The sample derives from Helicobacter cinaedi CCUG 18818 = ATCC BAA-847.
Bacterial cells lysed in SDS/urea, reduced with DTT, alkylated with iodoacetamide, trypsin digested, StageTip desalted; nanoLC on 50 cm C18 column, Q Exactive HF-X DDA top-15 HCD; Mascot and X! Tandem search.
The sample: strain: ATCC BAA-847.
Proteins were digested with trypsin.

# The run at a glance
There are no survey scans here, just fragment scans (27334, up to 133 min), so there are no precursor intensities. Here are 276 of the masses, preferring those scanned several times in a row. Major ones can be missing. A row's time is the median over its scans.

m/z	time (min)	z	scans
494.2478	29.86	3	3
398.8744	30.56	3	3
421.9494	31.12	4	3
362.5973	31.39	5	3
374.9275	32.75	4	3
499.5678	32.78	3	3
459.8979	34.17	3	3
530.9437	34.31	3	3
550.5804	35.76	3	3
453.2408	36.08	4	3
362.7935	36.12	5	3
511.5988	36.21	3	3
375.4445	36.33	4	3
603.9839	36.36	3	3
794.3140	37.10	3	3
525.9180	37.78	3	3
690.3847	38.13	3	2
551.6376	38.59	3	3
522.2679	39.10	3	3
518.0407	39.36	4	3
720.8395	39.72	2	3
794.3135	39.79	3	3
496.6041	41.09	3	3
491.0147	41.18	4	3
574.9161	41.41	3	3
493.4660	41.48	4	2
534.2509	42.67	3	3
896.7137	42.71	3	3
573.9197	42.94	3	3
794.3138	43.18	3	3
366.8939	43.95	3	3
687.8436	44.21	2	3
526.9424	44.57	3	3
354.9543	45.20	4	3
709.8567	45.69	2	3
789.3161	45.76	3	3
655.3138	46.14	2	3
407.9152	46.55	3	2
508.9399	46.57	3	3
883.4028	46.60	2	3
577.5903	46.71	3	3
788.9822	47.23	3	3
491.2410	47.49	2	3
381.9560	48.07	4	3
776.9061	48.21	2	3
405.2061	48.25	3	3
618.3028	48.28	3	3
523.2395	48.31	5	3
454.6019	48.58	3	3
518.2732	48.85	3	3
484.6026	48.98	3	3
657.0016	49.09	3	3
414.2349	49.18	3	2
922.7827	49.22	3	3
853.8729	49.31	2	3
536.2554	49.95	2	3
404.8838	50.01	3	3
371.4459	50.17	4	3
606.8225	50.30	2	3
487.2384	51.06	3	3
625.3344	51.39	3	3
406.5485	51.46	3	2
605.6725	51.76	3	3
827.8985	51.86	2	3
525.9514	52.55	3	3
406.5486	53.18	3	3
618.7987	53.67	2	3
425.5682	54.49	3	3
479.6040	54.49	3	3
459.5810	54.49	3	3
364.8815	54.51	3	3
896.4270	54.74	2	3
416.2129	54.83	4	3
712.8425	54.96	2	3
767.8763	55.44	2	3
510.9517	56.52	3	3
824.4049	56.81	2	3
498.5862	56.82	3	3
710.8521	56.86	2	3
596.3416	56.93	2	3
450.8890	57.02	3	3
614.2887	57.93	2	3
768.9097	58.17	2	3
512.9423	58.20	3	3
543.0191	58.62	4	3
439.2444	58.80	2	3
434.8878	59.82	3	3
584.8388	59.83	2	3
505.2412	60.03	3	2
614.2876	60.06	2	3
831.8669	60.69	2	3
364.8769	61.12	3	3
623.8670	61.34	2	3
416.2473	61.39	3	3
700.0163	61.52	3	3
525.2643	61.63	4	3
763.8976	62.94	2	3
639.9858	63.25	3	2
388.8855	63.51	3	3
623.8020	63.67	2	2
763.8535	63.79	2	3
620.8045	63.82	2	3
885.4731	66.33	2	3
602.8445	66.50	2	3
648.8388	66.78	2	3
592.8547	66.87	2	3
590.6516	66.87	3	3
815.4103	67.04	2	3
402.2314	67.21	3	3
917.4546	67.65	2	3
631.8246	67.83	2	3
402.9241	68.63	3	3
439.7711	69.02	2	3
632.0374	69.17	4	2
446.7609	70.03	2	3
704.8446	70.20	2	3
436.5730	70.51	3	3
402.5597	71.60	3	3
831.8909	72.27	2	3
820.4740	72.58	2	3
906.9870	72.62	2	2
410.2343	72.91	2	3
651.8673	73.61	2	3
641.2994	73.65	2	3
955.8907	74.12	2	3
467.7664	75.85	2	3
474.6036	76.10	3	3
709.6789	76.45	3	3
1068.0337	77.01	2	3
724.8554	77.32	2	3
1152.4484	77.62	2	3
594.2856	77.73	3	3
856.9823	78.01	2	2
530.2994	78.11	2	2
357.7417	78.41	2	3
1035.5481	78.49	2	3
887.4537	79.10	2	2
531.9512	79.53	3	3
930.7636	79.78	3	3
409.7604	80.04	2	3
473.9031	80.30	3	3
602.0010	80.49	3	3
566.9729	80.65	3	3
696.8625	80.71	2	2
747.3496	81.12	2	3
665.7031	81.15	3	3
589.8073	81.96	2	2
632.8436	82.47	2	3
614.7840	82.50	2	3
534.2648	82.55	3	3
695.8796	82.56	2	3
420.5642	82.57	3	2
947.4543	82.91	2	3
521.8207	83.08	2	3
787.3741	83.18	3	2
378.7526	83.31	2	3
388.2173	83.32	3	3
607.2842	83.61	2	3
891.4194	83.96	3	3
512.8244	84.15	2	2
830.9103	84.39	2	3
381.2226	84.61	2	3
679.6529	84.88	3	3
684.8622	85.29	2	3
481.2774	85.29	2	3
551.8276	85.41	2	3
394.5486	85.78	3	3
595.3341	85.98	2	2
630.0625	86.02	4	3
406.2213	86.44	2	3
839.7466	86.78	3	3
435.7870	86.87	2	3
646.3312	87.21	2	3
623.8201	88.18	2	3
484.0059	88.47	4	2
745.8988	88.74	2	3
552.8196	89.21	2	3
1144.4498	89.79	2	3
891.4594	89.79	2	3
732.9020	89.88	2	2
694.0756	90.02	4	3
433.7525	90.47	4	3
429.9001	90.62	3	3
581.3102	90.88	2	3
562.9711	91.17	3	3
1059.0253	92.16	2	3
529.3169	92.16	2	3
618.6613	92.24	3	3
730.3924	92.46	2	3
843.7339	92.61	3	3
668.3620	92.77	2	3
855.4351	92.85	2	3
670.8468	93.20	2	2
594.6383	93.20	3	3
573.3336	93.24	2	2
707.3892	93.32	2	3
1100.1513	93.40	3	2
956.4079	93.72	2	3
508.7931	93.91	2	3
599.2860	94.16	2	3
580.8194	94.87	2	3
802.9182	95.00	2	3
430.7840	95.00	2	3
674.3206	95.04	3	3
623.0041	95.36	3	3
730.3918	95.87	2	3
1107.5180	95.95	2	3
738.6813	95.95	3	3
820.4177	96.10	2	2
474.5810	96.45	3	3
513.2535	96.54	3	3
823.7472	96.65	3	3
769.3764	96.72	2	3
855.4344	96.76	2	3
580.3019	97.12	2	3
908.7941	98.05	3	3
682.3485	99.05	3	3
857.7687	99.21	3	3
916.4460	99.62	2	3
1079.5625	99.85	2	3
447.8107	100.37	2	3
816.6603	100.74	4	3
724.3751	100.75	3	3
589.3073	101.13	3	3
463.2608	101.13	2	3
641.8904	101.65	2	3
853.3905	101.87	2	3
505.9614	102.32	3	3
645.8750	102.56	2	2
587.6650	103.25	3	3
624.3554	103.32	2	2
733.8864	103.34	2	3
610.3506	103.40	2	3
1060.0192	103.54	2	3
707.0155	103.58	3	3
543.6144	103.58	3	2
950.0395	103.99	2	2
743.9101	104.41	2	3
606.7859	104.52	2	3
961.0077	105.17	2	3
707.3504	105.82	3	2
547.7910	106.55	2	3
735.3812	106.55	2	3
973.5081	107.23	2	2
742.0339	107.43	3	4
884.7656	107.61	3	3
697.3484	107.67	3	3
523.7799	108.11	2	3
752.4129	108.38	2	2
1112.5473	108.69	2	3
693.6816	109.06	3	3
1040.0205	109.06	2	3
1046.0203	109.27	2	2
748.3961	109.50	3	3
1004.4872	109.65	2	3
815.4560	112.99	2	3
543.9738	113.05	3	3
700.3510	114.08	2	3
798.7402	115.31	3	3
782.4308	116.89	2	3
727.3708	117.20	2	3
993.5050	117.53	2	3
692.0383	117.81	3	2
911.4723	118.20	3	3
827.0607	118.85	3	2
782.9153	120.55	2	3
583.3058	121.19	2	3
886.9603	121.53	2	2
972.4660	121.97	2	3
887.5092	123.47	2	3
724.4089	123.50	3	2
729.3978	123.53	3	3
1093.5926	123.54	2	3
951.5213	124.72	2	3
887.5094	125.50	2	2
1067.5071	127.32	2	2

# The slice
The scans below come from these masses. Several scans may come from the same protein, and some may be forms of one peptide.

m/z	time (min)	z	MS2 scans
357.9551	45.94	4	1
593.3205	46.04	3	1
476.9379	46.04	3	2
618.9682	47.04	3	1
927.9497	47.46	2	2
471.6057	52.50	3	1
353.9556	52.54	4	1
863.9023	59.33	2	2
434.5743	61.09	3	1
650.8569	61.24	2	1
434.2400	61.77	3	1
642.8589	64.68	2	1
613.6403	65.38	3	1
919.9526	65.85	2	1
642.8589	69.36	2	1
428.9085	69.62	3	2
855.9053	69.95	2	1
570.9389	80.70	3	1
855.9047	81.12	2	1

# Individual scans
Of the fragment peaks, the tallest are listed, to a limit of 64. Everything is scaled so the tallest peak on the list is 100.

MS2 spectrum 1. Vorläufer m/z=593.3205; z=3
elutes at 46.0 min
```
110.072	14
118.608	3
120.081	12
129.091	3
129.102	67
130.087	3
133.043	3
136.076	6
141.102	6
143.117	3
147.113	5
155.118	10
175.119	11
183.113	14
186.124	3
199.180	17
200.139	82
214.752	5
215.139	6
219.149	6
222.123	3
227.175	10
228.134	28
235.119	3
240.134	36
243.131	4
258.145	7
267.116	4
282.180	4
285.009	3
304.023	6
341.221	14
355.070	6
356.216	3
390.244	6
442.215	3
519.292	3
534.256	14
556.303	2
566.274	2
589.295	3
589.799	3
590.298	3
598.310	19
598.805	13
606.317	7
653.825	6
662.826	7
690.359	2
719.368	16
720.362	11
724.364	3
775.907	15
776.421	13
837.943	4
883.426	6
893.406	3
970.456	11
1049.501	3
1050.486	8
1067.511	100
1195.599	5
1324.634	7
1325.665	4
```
Rank 1: NLIIEKPSYNSESKR - very high, 99%
Explained peaks:
Imm-Y	136.08
y1	175.12
internal LI-28	199.18
a2	200.14
internal IE-28	215.14
internal LI	227.18
b2	228.13
internal EK-18	240.13
internal IE	243.13
internal EK	258.15
b3	341.22
internal IIE	356.22
y3	390.24
y7^2	442.22
y4	519.29
y9^2	534.26
y5-17	589.30
y10-17^2	589.80
y10-17^2 M+1	590.30
y10^2	598.31
y5	606.32
y11-18^2	653.83
y11^2	662.83
y12^2	719.37
y6	720.36
y13^2	775.91
y7	883.43
y8	970.46
y9-18	1049.50
y9-17	1050.49
y9	1067.51
y10	1195.60
y11	1324.63

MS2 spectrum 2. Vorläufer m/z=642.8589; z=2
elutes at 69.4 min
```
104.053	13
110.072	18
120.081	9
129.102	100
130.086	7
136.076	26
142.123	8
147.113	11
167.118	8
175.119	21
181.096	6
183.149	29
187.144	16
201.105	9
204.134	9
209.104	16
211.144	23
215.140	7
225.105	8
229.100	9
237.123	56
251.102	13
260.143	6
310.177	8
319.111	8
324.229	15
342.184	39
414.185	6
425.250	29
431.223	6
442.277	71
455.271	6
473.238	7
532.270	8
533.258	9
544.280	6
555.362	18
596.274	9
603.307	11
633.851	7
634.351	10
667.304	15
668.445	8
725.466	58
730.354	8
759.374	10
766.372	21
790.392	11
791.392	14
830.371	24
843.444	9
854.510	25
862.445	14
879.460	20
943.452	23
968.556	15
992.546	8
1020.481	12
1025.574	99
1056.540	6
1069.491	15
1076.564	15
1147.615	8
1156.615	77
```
Rank 1: KMGNEGLIPGLR - very high, 99%
Explained peaks:
Imm-M	104.05
y1	175.12
b2	260.14
internal LIP	324.23
b4-17	414.19
y4-17	425.25
y4	442.28
y5	555.36
parent-18^2	633.85
parent-17^2	634.35
y6	668.45
y7	725.47
b7	730.35
b8	843.44
y8	854.51
y9	968.56
y10	1025.57
y11	1156.62
Likely also present: MPILYATNM(ox)SK, charge 2, m/z 642.82; its peaks: y1 147.11, b2 229.10, b3 342.18, b4 455.27, y5 596.27, y6 667.30, y7 830.37, y8 943.45, y9 1056.54

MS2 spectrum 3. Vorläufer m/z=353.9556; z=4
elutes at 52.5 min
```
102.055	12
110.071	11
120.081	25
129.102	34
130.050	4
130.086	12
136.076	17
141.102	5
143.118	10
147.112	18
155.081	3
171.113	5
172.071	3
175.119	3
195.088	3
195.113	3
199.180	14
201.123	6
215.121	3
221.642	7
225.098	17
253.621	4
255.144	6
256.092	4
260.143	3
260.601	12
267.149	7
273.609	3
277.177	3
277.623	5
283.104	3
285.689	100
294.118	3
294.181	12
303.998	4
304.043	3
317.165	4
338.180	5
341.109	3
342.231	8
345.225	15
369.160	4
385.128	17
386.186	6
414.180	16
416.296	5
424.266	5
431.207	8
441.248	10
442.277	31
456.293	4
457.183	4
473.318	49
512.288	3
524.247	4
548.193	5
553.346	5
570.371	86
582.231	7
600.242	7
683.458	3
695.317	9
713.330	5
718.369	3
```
Relative to scan 2, this peptide measures about 128.09 Da heavier. Recurring here: scan 2's b2. Moved by the same mass: scan 2's y4 to 570.37 (y5 here), y5 to 683.46 (y6 here).
Rank 1: KMGNEGLIPGLRK - very high, 99%
Explained peaks:
Imm-E	102.06
y1-18	129.10
y1-17	130.09
internal GL-28	143.12
y1	147.11
internal PG	155.08
internal GL	171.11
internal GN	172.07
b2	260.14
y5-17^2	277.18
y5^2	285.69
b3	317.17
y6^2	342.23
b4-17	414.18
y3	416.30
internal PGLR	424.27
b4	431.21
y4-17	456.29
y4	473.32
y5-17	553.35
y5	570.37
b6-17	600.24
y6	683.46
b7-17	713.33

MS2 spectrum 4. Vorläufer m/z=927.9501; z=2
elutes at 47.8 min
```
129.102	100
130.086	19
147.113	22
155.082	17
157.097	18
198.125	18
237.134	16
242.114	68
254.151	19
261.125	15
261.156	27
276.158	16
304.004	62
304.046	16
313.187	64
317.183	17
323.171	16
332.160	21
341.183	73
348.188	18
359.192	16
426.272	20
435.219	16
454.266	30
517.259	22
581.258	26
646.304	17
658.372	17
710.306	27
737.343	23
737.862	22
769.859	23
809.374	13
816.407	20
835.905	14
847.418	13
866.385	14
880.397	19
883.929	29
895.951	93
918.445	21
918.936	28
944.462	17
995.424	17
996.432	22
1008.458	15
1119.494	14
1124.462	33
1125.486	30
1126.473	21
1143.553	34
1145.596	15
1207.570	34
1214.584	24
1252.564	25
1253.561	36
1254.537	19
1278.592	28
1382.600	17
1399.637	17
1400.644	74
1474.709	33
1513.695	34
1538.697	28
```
Rank 1: KSTPYAAQQAVESAM(ox)EK - very high, 99%
Explained peaks:
y1-18	129.10
y1-17	130.09
y1	147.11
b2-18	198.13
y2	276.16
b3	317.18
internal PYA	332.16
y3-64	359.19
y5-64	517.26
y5	581.26
y6-64	646.30
y6	710.31
y14-64^2	737.86
y14^2	769.86
y7	809.37
y8-64	816.41
b8	847.42
y8	880.40
parent-64^2	895.95
parent-18^2	918.94
y9-64	944.46
y9	1008.46
y10-17	1119.49
b11	1145.60
y11	1207.57
y12	1278.59
y14-64	1474.71
y14	1538.70

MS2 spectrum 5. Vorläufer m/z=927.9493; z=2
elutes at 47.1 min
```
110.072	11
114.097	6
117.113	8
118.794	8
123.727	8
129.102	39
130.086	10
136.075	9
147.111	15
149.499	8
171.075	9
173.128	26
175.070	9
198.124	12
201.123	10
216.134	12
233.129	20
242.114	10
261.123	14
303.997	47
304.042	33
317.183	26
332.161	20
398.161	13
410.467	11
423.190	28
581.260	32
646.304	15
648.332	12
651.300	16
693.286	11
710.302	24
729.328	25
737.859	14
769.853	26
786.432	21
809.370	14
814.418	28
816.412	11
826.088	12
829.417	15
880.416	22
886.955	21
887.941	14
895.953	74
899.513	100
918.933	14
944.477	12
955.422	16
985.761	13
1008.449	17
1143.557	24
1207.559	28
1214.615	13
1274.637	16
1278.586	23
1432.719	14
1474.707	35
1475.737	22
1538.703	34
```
Same precursor as scan 4. Recurring here: that scan's y6, y7, y8, y9, y11, y12, y14 and y14^2.
Rank 1: KSTPYAAQQAVESAM(ox)EK - very high, 99%
Explained peaks:
y1-18	129.10
y1-17	130.09
Imm-Y	136.08
y1	147.11
b2-18	198.12
b2	216.13
b3	317.18
internal PYA	332.16
y3	423.19
y5	581.26
y6-64	646.30
b6	648.33
y6-17	693.29
y6	710.30
y14-64^2	737.86
y14^2	769.85
y7	809.37
y8-64	816.41
b8-18	829.42
y8	880.42
parent-64^2	895.95
parent-18^2	918.93
y9	1008.45
y11-64	1143.56
y11	1207.56
b12	1274.64
y12	1278.59
b14	1432.72
y14-64	1474.71
y14	1538.70

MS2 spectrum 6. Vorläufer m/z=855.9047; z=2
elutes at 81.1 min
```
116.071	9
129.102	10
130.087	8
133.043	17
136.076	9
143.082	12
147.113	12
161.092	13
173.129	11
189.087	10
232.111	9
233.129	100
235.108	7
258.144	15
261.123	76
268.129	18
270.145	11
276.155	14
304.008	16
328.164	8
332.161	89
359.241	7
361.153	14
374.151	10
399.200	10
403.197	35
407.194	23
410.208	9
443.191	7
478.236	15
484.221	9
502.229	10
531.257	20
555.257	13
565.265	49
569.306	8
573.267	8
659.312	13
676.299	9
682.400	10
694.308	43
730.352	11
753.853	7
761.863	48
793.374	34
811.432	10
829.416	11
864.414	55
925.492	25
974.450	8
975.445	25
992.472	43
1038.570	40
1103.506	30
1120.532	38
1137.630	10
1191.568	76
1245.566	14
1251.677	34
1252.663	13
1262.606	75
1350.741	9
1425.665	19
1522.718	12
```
Rank 1: STPYAAQQAVESAMEK - very high, 99%
Explained peaks:
y1-18	129.10
y1-17	130.09
Imm-Y	136.08
internal AA	143.08
y1	147.11
a2	161.09
b2	189.09
internal PY-28	233.13
internal YA	235.11
a3	258.14
internal PY	261.12
b3-18	268.13
y2	276.16
internal AQQ	328.16
internal PYA	332.16
internal AAQQ	399.20
internal PYAA	403.20
y3	407.19
y4	478.24
b5-18	502.23
internal PYAAQ	531.26
y5	565.27
b6-18	573.27
internal PYAAQQ	659.31
y6-18	676.30
y6	694.31
y14^2	761.86
y7	793.37
y8	864.41
y9-17	975.45
y9	992.47
y10-17	1103.51
y10	1120.53
y11	1191.57
y12	1262.61
y13	1425.67
y14	1522.72

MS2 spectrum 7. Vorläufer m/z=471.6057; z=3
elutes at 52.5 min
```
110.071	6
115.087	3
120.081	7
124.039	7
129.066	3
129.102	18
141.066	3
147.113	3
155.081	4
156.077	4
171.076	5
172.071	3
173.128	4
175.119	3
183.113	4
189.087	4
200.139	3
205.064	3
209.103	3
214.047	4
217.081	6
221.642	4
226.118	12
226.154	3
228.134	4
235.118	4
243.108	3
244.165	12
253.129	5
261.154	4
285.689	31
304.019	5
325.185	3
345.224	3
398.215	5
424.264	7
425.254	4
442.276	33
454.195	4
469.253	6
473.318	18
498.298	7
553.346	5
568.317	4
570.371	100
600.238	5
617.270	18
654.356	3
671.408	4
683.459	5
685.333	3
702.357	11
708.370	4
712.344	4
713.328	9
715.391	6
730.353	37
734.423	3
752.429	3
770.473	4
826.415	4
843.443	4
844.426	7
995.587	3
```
The same neutral mass as scan 3, in a different charge state and at about the same time. The peaks in common include that scan's y1, y4, y5, y5^2 and y6.
Rank 1: KMGNEGLIPGLRK - high, 90%
Explained peaks:
y1-18	129.10
y1	147.11
internal PG	155.08
internal GN	172.07
y3-17^2	200.14
y5^2	285.69
internal PGLR	424.26
y4	473.32
y5-17	553.35
y5	570.37
b6-17	600.24
b6	617.27
y6	683.46
a7	702.36
b7-18	712.34
b7-17	713.33
b7	730.35
b8-17	826.42
b8	843.44
Likely also present: LNAGNVEFVAHNK, charge 3, m/z 471.58; its peaks: b2 228.13, y2 261.15, y3 398.22, y4 469.25, y5 568.32, y6 715.39, y7 844.43

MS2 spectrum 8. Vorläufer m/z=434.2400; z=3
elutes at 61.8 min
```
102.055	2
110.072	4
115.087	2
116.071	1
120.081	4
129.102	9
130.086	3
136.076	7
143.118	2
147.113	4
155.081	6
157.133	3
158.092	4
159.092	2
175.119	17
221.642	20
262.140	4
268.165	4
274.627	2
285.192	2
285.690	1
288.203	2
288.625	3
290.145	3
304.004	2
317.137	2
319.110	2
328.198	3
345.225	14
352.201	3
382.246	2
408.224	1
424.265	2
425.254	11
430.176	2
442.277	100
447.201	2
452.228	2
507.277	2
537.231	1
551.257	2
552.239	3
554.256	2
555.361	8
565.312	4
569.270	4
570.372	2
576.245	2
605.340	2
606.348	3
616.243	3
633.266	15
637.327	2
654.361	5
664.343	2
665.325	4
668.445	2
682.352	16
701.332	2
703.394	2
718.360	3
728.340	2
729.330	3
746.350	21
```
Relative to scan 2, the neutral mass is about 15.99 Da heavier. The peaks in common include scan 2's y1, y4, y5 and y6. Shifted by that mass: scan 2's b7 to 746.35.
Rank 1: KM(ox)GNEGLIPGLR - very high, 99%
Explained peaks:
Imm-E	102.06
internal PG	155.08
y1-17	158.09
y1	175.12
y4^2	221.64
internal IPG	268.17
y2	288.20
b5^2	288.63
b6^2	317.14
internal M(ox)GN	319.11
y3-17	328.20
y3	345.23
y4-18	424.27
y4-17	425.25
b4-17	430.18
y4	442.28
b4	447.20
y5	555.36
b6-64	569.27
b5	576.25
b6-17	616.24
b6	633.27
y6	668.45
b7-64	682.35
a7	718.36
b7-18	728.34
b7-17	729.33
b7	746.35

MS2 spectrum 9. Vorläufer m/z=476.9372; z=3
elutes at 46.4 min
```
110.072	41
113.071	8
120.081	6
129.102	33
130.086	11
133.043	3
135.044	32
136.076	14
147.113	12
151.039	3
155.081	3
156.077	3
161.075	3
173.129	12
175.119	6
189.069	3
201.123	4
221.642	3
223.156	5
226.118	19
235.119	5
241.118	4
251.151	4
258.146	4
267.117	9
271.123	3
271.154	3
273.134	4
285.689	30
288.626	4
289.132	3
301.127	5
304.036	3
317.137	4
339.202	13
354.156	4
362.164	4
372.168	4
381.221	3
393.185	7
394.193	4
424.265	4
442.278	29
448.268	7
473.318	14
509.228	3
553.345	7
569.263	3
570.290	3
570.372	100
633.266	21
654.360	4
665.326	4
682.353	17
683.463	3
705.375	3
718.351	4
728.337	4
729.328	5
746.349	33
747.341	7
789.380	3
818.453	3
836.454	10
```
Relative to scan 7, the neutral mass is about 15.99 Da heavier. Recurring here: scan 7's y1, y4, y5, y5^2 and y6. Moved by the same mass: scan 7's b6 to 633.27, b7 to 746.35.
Rank 1: KM(ox)GNEGLIPGLRK - very high, 99%
Explained peaks:
y1-18	129.10
y1-17	130.09
y1	147.11
y5^2	285.69
b5^2	288.63
b6^2	317.14
internal PGLR	424.27
y4	473.32
y5-17	553.35
b6-64	569.26
y5	570.37
b6	633.27
b7-64	682.35
y6	683.46
a7	718.35
b7-18	728.34
b7-17	729.33
b7	746.35

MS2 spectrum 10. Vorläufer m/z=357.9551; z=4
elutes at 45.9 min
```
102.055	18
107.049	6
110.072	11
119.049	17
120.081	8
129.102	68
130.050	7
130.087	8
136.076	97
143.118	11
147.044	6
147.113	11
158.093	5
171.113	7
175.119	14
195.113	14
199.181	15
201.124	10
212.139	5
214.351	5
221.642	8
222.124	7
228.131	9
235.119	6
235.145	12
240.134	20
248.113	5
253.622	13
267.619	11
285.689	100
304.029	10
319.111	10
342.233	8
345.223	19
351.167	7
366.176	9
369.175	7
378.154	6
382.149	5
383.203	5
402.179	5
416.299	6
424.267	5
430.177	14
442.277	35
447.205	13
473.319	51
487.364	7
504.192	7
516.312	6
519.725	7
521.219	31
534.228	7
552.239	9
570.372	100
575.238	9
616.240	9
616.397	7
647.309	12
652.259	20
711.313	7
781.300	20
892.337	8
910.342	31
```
The same neutral mass as scan 9, in a different charge state and at about the same time. Shared peaks include scan 9's y1, y4, y5 and y5^2.
Rank 1: KM(ox)GNEGLIPGLRK - very high, 99%
Explained peaks:
Imm-E	102.06
y1-18	129.10
y1-17	130.09
y1	147.11
b2-64	212.14
y5^2	285.69
y6^2	342.23
b4-64	383.20
y3	416.30
internal PGLR	424.27
b4-17	430.18
b4	447.21
y4	473.32
y5	570.37
b6-17	616.24

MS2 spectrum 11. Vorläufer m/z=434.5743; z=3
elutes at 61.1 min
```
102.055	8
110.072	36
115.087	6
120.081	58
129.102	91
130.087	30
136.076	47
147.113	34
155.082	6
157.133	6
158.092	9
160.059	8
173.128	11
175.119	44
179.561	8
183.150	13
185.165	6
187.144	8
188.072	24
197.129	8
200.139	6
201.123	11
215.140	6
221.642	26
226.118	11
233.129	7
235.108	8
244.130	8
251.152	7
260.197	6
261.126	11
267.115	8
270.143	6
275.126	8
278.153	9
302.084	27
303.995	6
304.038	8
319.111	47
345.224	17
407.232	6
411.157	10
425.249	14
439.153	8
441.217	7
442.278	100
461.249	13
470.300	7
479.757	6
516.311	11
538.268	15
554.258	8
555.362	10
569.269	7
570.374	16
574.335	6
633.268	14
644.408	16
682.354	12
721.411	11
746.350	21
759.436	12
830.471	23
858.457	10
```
Rank 1: KM(ox)GNEGLIPGLR selected as M+1 - high, 90%
Explained peaks:
Imm-E	102.06
y1-17	158.09
y1	175.12
y4^2	221.64
y3	345.22
y4-17	425.25
y4	442.28
y5	555.36
b6-64	569.27
b6	633.27
b7-64	682.35
b7	746.35

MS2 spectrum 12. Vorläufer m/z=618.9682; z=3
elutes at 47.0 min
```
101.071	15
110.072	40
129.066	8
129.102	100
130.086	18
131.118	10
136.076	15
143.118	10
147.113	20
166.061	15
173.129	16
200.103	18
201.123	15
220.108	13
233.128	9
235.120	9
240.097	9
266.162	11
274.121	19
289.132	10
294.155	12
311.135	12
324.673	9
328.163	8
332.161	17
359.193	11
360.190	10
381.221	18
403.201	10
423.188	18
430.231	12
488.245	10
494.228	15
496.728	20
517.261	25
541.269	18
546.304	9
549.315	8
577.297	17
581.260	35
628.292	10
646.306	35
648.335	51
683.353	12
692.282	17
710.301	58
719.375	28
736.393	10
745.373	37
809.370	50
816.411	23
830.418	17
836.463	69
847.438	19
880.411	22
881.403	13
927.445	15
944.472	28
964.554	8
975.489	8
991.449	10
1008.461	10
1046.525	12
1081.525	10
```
Same neutral mass as scan 5, at another charge and at about the same time. The peaks in common include scan 5's b6, y1, y3, y5, y6, y7, y8 and y9.
Rank 1: KSTPYAAQQAVESAM(ox)EK - very high, 99%
Explained peaks:
Imm-Q	101.07
y1-18	129.10
y1-17	130.09
Imm-Y	136.08
y1	147.11
b6^2	324.67
internal AQQ	328.16
internal PYA	332.16
y3-64	359.19
b7^2	360.19
y3	423.19
y4-64	430.23
b9^2	488.25
y4	494.23
y5-64	517.26
b5	577.30
y5	581.26
y6-64	646.31
b6	648.34
y6	710.30
b7	719.38
y7-64	745.37
y7	809.37
y8-64	816.41
b8	847.44
y8	880.41
y9-64	944.47
b9	975.49
y9	1008.46
b10	1046.53

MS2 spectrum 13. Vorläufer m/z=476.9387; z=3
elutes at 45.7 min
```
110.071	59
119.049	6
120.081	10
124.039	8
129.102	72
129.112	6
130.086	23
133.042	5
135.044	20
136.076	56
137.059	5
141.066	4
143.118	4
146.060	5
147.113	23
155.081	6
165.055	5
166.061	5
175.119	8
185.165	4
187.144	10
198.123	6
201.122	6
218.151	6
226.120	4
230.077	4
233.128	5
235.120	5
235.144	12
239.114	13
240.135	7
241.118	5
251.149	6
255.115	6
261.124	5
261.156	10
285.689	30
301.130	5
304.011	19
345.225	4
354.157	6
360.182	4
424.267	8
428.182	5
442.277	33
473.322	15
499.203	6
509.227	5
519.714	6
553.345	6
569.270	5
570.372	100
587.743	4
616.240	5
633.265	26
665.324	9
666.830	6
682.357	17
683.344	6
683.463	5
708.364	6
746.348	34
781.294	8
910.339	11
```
The same neutral mass as scan 10, in a different charge state and at about the same time. Shared peaks include scan 10's y1, y4, y5 and y5^2.
Rank 1: KM(ox)GNEGLIPGLRK - high, 90%
Explained peaks:
y1-18	129.10
Imm-R	129.11
y1-17	130.09
y1	147.11
y5^2	285.69
internal PGLR	424.27
y4	473.32
y5-17	553.35
b6-64	569.27
y5	570.37
b6-17	616.24
b6	633.27
b7	746.35

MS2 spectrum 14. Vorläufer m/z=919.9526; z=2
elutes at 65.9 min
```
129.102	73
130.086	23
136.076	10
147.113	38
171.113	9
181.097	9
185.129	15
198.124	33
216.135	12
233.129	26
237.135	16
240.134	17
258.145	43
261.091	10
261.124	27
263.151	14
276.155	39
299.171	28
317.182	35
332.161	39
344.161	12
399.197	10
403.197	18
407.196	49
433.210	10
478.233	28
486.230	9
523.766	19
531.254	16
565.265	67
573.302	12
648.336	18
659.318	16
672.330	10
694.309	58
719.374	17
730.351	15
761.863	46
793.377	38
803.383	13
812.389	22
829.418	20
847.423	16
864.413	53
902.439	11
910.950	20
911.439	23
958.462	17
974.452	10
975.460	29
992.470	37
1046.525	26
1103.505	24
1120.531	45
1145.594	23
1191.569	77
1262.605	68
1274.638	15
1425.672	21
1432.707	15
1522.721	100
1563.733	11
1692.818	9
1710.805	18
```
Relative to scan 12, the neutral mass is about 15.99 Da lighter. The peaks in common include that scan's b6, b7, b10 and y1. Moved by the same mass: that scan's y3 to 407.20, y4 to 478.23, y5 to 565.27, y6 to 694.31, y7 to 793.38.
Rank 1: KSTPYAAQQAVESAMEK - very high, 99%
Explained peaks:
y1-18	129.10
y1-17	130.09
Imm-Y	136.08
y1	147.11
internal AV	171.11
b2-18	198.12
b2	216.14
internal PY-28	233.13
y2-18	258.15
internal ME	261.09
internal PY	261.12
y2	276.16
b3-18	299.17
b3	317.18
internal PYA	332.16
internal AAQQ	399.20
internal PYAA	403.20
y3	407.20
internal TPYA	433.21
y4	478.23
b10^2	523.77
internal PYAAQ	531.25
y5	565.27
b11^2	573.30
b6	648.34
internal PYAAQQ	659.32
b13-18^2	672.33
y6	694.31
b7	719.37
y14^2	761.86
y7	793.38
y15-18^2	803.38
y15^2	812.39
b8-18	829.42
y8	864.41
parent-18^2	910.95
parent-17^2	911.44
b9-17	958.46
y9	992.47
b10	1046.53
y10-17	1103.51
y10	1120.53
b11	1145.59
y11	1191.57
y12	1262.61
b12	1274.64
y13	1425.67
b14	1432.71
y14	1522.72
y16	1710.81

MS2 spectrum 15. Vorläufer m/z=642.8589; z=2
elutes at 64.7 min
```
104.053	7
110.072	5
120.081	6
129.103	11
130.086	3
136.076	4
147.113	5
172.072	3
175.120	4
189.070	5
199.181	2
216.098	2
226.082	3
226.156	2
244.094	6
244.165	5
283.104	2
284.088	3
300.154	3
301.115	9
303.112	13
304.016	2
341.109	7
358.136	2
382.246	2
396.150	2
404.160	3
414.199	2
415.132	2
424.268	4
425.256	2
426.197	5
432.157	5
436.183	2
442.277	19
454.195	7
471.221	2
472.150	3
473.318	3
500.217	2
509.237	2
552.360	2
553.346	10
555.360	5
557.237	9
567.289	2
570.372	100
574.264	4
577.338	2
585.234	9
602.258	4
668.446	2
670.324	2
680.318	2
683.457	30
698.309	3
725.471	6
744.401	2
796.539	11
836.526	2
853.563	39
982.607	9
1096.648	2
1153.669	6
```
Relative to scan 3, this peptide measures about 128.09 Da lighter. Shared peaks include that scan's y1, y4, y5 and y6. Shifted by that mass: that scan's b3 to 189.07 (b2 here), b4 to 303.11 (b3 here).
Rank 1: MGNEGLIPGLRK - very high, 99%
Explained peaks:
Imm-M	104.05
y1-18	129.10
y1-17	130.09
y1	147.11
internal GN	172.07
b2	189.07
internal NE-28	216.10
internal NE-18	226.08
internal NE	244.09
internal GNE-18	283.10
internal EGL	300.15
internal GNE	301.12
b3	303.11
internal GNEG	358.14
a4	404.16
internal NEGL	414.20
b4-17	415.13
internal PGLR	424.27
b4	432.16
b5-17	472.15
y4	473.32
y5-17	553.35
y5	570.37
a6	574.26
y11^2	577.34
b6-17	585.23
b6	602.26
y6	683.46
y7	796.54
y8	853.56
y9	982.61
y10	1096.65
y11	1153.67

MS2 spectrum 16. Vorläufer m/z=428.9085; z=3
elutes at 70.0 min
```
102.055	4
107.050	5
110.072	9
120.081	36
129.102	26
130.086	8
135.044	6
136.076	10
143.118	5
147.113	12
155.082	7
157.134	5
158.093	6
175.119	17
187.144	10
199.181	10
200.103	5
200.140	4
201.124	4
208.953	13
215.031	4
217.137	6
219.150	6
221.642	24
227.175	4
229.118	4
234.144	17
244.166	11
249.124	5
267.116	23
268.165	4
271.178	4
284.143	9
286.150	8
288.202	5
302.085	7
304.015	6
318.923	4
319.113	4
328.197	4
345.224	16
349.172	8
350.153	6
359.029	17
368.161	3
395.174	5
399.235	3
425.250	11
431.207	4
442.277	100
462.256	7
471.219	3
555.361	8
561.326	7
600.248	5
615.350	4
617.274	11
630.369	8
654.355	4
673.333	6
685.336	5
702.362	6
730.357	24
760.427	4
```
Same neutral mass as scan 2, at another charge. Shared peaks include scan 2's b7, y1, y4 and y5.
Rank 1: KMGNEGLIPGLR - very high, 99%
Explained peaks:
Imm-E	102.06
y1-17	158.09
y1	175.12
y4^2	221.64
internal IPG	268.17
y2-17	271.18
y2	288.20
y3-17	328.20
y3	345.22
y4-17	425.25
b4	431.21
y4	442.28
y5	555.36
b6-17	600.25
b6	617.27
a7	702.36
b7	730.36

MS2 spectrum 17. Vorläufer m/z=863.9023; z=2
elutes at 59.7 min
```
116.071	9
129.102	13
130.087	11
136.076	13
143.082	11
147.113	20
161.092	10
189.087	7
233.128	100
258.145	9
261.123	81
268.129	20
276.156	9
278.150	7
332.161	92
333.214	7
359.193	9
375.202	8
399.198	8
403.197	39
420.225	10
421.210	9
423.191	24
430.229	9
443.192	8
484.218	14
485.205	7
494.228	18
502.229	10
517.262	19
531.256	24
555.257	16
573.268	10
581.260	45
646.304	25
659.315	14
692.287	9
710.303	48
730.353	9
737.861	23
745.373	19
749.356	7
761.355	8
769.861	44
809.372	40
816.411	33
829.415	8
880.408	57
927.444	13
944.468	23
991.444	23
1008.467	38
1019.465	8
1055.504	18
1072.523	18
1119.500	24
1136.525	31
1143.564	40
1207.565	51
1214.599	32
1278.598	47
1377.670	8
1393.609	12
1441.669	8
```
Against scan 6, this peptide measures about 16.00 Da heavier. Shared peaks include scan 6's b2, y1 and y2. Shifted by that mass: scan 6's y3 to 423.19, y4 to 494.23, y5 to 581.26, y6 to 710.30, y7 to 809.37.
Rank 1: STPYAAQQAVESAM(ox)EK - very high, 99%
Explained peaks:
y1-18	129.10
y1-17	130.09
Imm-Y	136.08
internal AA	143.08
y1	147.11
a2	161.09
b2	189.09
internal PY-28	233.13
a3	258.15
internal PY	261.12
b3-18	268.13
y2	276.16
internal PYA	332.16
y3-64	359.19
internal AAQQ	399.20
internal PYAA	403.20
y3	423.19
y4-64	430.23
y4	494.23
b5-18	502.23
y5-64	517.26
internal PYAAQ	531.26
b6-18	573.27
y5	581.26
y6-64	646.30
internal PYAAQQ	659.32
y6-18	692.29
y6	710.30
y14-64^2	737.86
y7-64	745.37
y14-17^2	761.36
y14^2	769.86
y7	809.37
y8-64	816.41
y8	880.41
y9-64	944.47
y9-17	991.44
y9	1008.47
y10-64	1072.52
y10-17	1119.50
y10	1136.53
y11-64	1143.56
y11	1207.57
y12-64	1214.60
y12	1278.60
y13-64	1377.67
y13	1441.67

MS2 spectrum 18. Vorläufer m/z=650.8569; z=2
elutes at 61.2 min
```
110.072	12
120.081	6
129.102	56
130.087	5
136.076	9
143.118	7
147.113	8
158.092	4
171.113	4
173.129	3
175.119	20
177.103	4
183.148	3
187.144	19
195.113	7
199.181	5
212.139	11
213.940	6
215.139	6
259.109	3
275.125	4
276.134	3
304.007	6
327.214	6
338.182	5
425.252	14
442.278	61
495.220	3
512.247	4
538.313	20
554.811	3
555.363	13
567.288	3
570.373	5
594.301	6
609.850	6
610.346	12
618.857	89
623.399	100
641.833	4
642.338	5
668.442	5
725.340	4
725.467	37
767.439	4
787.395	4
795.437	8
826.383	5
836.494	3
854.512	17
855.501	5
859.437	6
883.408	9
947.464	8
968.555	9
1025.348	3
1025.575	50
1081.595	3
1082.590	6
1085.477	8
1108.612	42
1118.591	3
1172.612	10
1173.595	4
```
The same neutral mass as scan 8, in a different charge state. The peaks in common include that scan's y1, y4, y5 and y6.
Rank 1: KM(ox)GNEGLIPGLR - very high, 99%
Explained peaks:
y1-17	158.09
y1	175.12
b2-64	212.14
b2-17	259.11
y3-18	327.21
y4-17	425.25
y4	442.28
b5-64	512.25
y5	555.36
parent-64^2	618.86
parent-17^2	642.34
y6	668.44
y7	725.47
b8-64	795.44
y8-18	836.49
y8	854.51
b8	859.44
y9	968.56
y10	1025.58
y11-64	1108.61
y11	1172.61

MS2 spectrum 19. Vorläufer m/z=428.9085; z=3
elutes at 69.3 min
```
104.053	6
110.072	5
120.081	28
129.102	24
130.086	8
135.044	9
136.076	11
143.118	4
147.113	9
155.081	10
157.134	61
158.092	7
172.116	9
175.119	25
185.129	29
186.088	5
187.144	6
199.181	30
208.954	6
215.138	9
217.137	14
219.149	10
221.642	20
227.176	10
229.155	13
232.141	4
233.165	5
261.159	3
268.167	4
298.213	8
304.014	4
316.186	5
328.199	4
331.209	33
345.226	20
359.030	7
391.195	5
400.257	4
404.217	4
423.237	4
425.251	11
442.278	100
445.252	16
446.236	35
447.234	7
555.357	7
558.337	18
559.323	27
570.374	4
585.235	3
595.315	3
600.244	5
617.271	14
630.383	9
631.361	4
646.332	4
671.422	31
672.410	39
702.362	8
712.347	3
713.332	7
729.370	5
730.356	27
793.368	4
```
Same precursor as scan 16. Shared peaks include scan 16's b6, b7, y1, y3, y4, y4^2 and y5.
Rank 1: KMGNEGLIPGLR - high, 90%
Explained peaks:
Imm-M	104.05
y1-17	158.09
y1	175.12
y4^2	221.64
internal IPG	268.17
y3-17	328.20
y3	345.23
parent-17^3	423.24
y4-17	425.25
y4	442.28
y5	555.36
b6-17	600.24
b6	617.27
a7	702.36
b7-18	712.35
b7-17	713.33
b7	730.36

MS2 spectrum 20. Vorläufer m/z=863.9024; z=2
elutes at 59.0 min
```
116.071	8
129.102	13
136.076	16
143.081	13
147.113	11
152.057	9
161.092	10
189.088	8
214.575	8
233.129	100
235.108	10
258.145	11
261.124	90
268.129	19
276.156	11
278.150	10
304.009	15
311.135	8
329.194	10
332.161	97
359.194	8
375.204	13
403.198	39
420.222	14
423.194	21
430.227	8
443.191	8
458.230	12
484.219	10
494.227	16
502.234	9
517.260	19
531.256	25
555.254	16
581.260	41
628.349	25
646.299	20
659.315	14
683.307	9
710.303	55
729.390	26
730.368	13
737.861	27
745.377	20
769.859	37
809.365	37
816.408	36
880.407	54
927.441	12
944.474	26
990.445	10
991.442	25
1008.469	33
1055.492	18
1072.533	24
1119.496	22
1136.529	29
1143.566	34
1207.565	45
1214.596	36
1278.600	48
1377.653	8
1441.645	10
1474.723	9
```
Same precursor as scan 17. Recurring here: scan 17's y6, y7, y8, y9, y10, y11, y12 and y14^2.
Rank 1: STPYAAQQAVESAM(ox)EK - very high, 99%
Explained peaks:
y1-18	129.10
Imm-Y	136.08
y1	147.11
a2	161.09
b2	189.09
a3	258.15
b3-18	268.13
y2	276.16
internal PYA	332.16
y3-64	359.19
internal PYAA	403.20
y3	423.19
y4-64	430.23
y4	494.23
b5-18	502.23
y5-64	517.26
internal PYAAQ	531.26
y5	581.26
internal PYAAQQ	659.32
y6	710.30
y14-64^2	737.86
y7-64	745.38
y14^2	769.86
y7	809.37
y8-64	816.41
y8	880.41
y9-64	944.47
y9-18	990.45
y9-17	991.44
y9	1008.47
y10-64	1072.53
y10-17	1119.50
y10	1136.53
y11-64	1143.57
y11	1207.57
y12-64	1214.60
y12	1278.60
y14-64	1474.72

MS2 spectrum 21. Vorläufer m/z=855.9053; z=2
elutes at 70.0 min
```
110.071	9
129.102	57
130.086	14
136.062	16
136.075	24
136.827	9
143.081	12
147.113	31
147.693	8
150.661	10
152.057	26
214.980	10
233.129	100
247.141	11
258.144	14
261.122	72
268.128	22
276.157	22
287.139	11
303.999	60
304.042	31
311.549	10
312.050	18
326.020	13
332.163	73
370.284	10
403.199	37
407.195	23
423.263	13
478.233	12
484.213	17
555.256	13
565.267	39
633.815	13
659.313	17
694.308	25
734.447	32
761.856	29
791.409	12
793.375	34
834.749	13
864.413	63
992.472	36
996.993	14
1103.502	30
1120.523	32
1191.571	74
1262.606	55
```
The same precursor as scan 6, but 11 min earlier. Recurring here: scan 6's y5, y6, y7, y8, y9, y10, y11 and y12.
Rank 1: STPYAAQQAVESAMEK - very high, 99%
Explained peaks:
y1-18	129.10
y1-17	130.09
Imm-Y	136.08
internal AA	143.08
y1	147.11
internal PY-28	233.13
a3	258.14
internal PY	261.12
b3-18	268.13
y2	276.16
internal PYA	332.16
internal PYAA	403.20
y3	407.20
y4	478.23
y5	565.27
internal PYAAQQ	659.31
y6	694.31
y7	793.38
y8	864.41
y9	992.47
y10-17	1103.50
y10	1120.52
y11	1191.57
y12	1262.61

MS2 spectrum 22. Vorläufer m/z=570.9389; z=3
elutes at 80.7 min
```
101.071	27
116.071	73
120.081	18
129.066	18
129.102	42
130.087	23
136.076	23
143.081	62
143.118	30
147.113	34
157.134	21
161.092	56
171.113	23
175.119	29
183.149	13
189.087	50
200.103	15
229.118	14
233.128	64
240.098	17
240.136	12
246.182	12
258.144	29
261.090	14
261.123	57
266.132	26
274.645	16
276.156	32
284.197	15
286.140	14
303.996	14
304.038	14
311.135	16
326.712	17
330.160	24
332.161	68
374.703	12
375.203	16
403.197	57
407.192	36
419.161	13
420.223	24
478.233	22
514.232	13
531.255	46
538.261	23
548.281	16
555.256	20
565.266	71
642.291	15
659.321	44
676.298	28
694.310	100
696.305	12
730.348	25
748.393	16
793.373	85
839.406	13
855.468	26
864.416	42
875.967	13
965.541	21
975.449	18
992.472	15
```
The same neutral mass as scan 6, in a different charge state and at about the same time. The peaks in common include scan 6's y2, y3, y4, y5, y6, y7, y8 and y9.
Rank 1: STPYAAQQAVESAMEK - very high, 99%
Explained peaks:
Imm-Q	101.07
y1-18	129.10
y1-17	130.09
Imm-Y	136.08
y1	147.11
a2	161.09
b2	189.09
a3	258.14
y2	276.16
b3	286.14
internal PYA	332.16
internal PYAA	403.20
y3	407.19
internal ESAM	419.16
y4	478.23
internal PYAAQ	531.26
y5	565.27
y6-18	676.30
y6	694.31
y7	793.37
y8	864.42
y9-17	975.45
y9	992.47

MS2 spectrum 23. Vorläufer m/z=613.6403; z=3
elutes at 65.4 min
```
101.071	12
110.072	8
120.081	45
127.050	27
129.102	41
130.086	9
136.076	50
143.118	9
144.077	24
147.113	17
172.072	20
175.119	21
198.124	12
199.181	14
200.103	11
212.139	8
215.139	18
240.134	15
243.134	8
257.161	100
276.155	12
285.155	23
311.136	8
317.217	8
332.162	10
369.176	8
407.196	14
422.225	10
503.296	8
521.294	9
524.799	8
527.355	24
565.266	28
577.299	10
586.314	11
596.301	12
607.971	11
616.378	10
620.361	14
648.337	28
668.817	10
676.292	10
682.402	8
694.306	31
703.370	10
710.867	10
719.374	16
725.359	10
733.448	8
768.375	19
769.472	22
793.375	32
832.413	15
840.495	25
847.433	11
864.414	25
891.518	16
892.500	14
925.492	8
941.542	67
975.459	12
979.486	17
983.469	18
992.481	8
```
The same neutral mass as scan 14, at another charge and at about the same time. Recurring here: scan 14's y1, y2, y3, y5, y6, y7, y8 and y9.
Rank 1: KSTPYAAQQAVESAMEK - high, 90%
Explained peaks:
Imm-Q	101.07
y1-18	129.10
y1-17	130.09
Imm-Y	136.08
y1	147.11
b2-18	198.12
y2	276.16
internal PYA	332.16
y3	407.20
y5	565.27
b5	577.30
b6	648.34
y6-18	676.29
y6	694.31
b7	719.37
y7	793.38
b8	847.43
y8	864.41
y9	992.48

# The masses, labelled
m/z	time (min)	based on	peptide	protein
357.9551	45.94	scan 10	KM(ox)GNEGLIPGLRK	rpsZ
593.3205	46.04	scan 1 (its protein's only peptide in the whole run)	NLIIEKPSYNSESKR	Type ISP restriction-modification enzyme LLaBIII C-terminal specificity domain-containing protein (A0AAI8MNR4) (rests on one peptide)
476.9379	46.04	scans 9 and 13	KM(ox)GNEGLIPGLRK	rpsZ
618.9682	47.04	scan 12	KSTPYAAQQAVESAM(ox)EK	rpsK
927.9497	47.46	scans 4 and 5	KSTPYAAQQAVESAM(ox)EK	rpsK
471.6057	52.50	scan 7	KMGNEGLIPGLRK	rpsZ
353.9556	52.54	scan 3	KMGNEGLIPGLRK	rpsZ
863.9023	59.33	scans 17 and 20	STPYAAQQAVESAM(ox)EK	rpsK
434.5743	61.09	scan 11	KM(ox)GNEGLIPGLR selected as M+1	rpsZ
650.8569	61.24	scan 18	KM(ox)GNEGLIPGLR	rpsZ
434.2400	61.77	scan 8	KM(ox)GNEGLIPGLR	rpsZ
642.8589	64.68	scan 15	MGNEGLIPGLRK	rpsZ
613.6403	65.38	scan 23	KSTPYAAQQAVESAMEK	rpsK
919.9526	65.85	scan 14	KSTPYAAQQAVESAMEK	rpsK
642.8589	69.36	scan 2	KMGNEGLIPGLR	rpsZ
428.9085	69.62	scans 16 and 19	KMGNEGLIPGLR	rpsZ
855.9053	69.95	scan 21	STPYAAQQAVESAMEK	rpsK
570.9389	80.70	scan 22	STPYAAQQAVESAMEK	rpsK
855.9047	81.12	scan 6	STPYAAQQAVESAMEK	rpsK

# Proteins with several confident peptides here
- Scans 2, 3, 7, 8, 9, 10, 11, 13, 15, 16, 18 and 19: 3 peptides of Small ribosomal subunit protein uS14 (rpsZ, A0AAI8MM92). These scans cover residues 46-58 of its 61 residues.
- Scans 4, 5, 6, 12, 14, 17, 20, 21, 22 and 23: 2 peptides of Small ribosomal subunit protein uS11 (rpsK, A0AAI8QFQ7). These scans cover residues 57-73 of its 130 residues.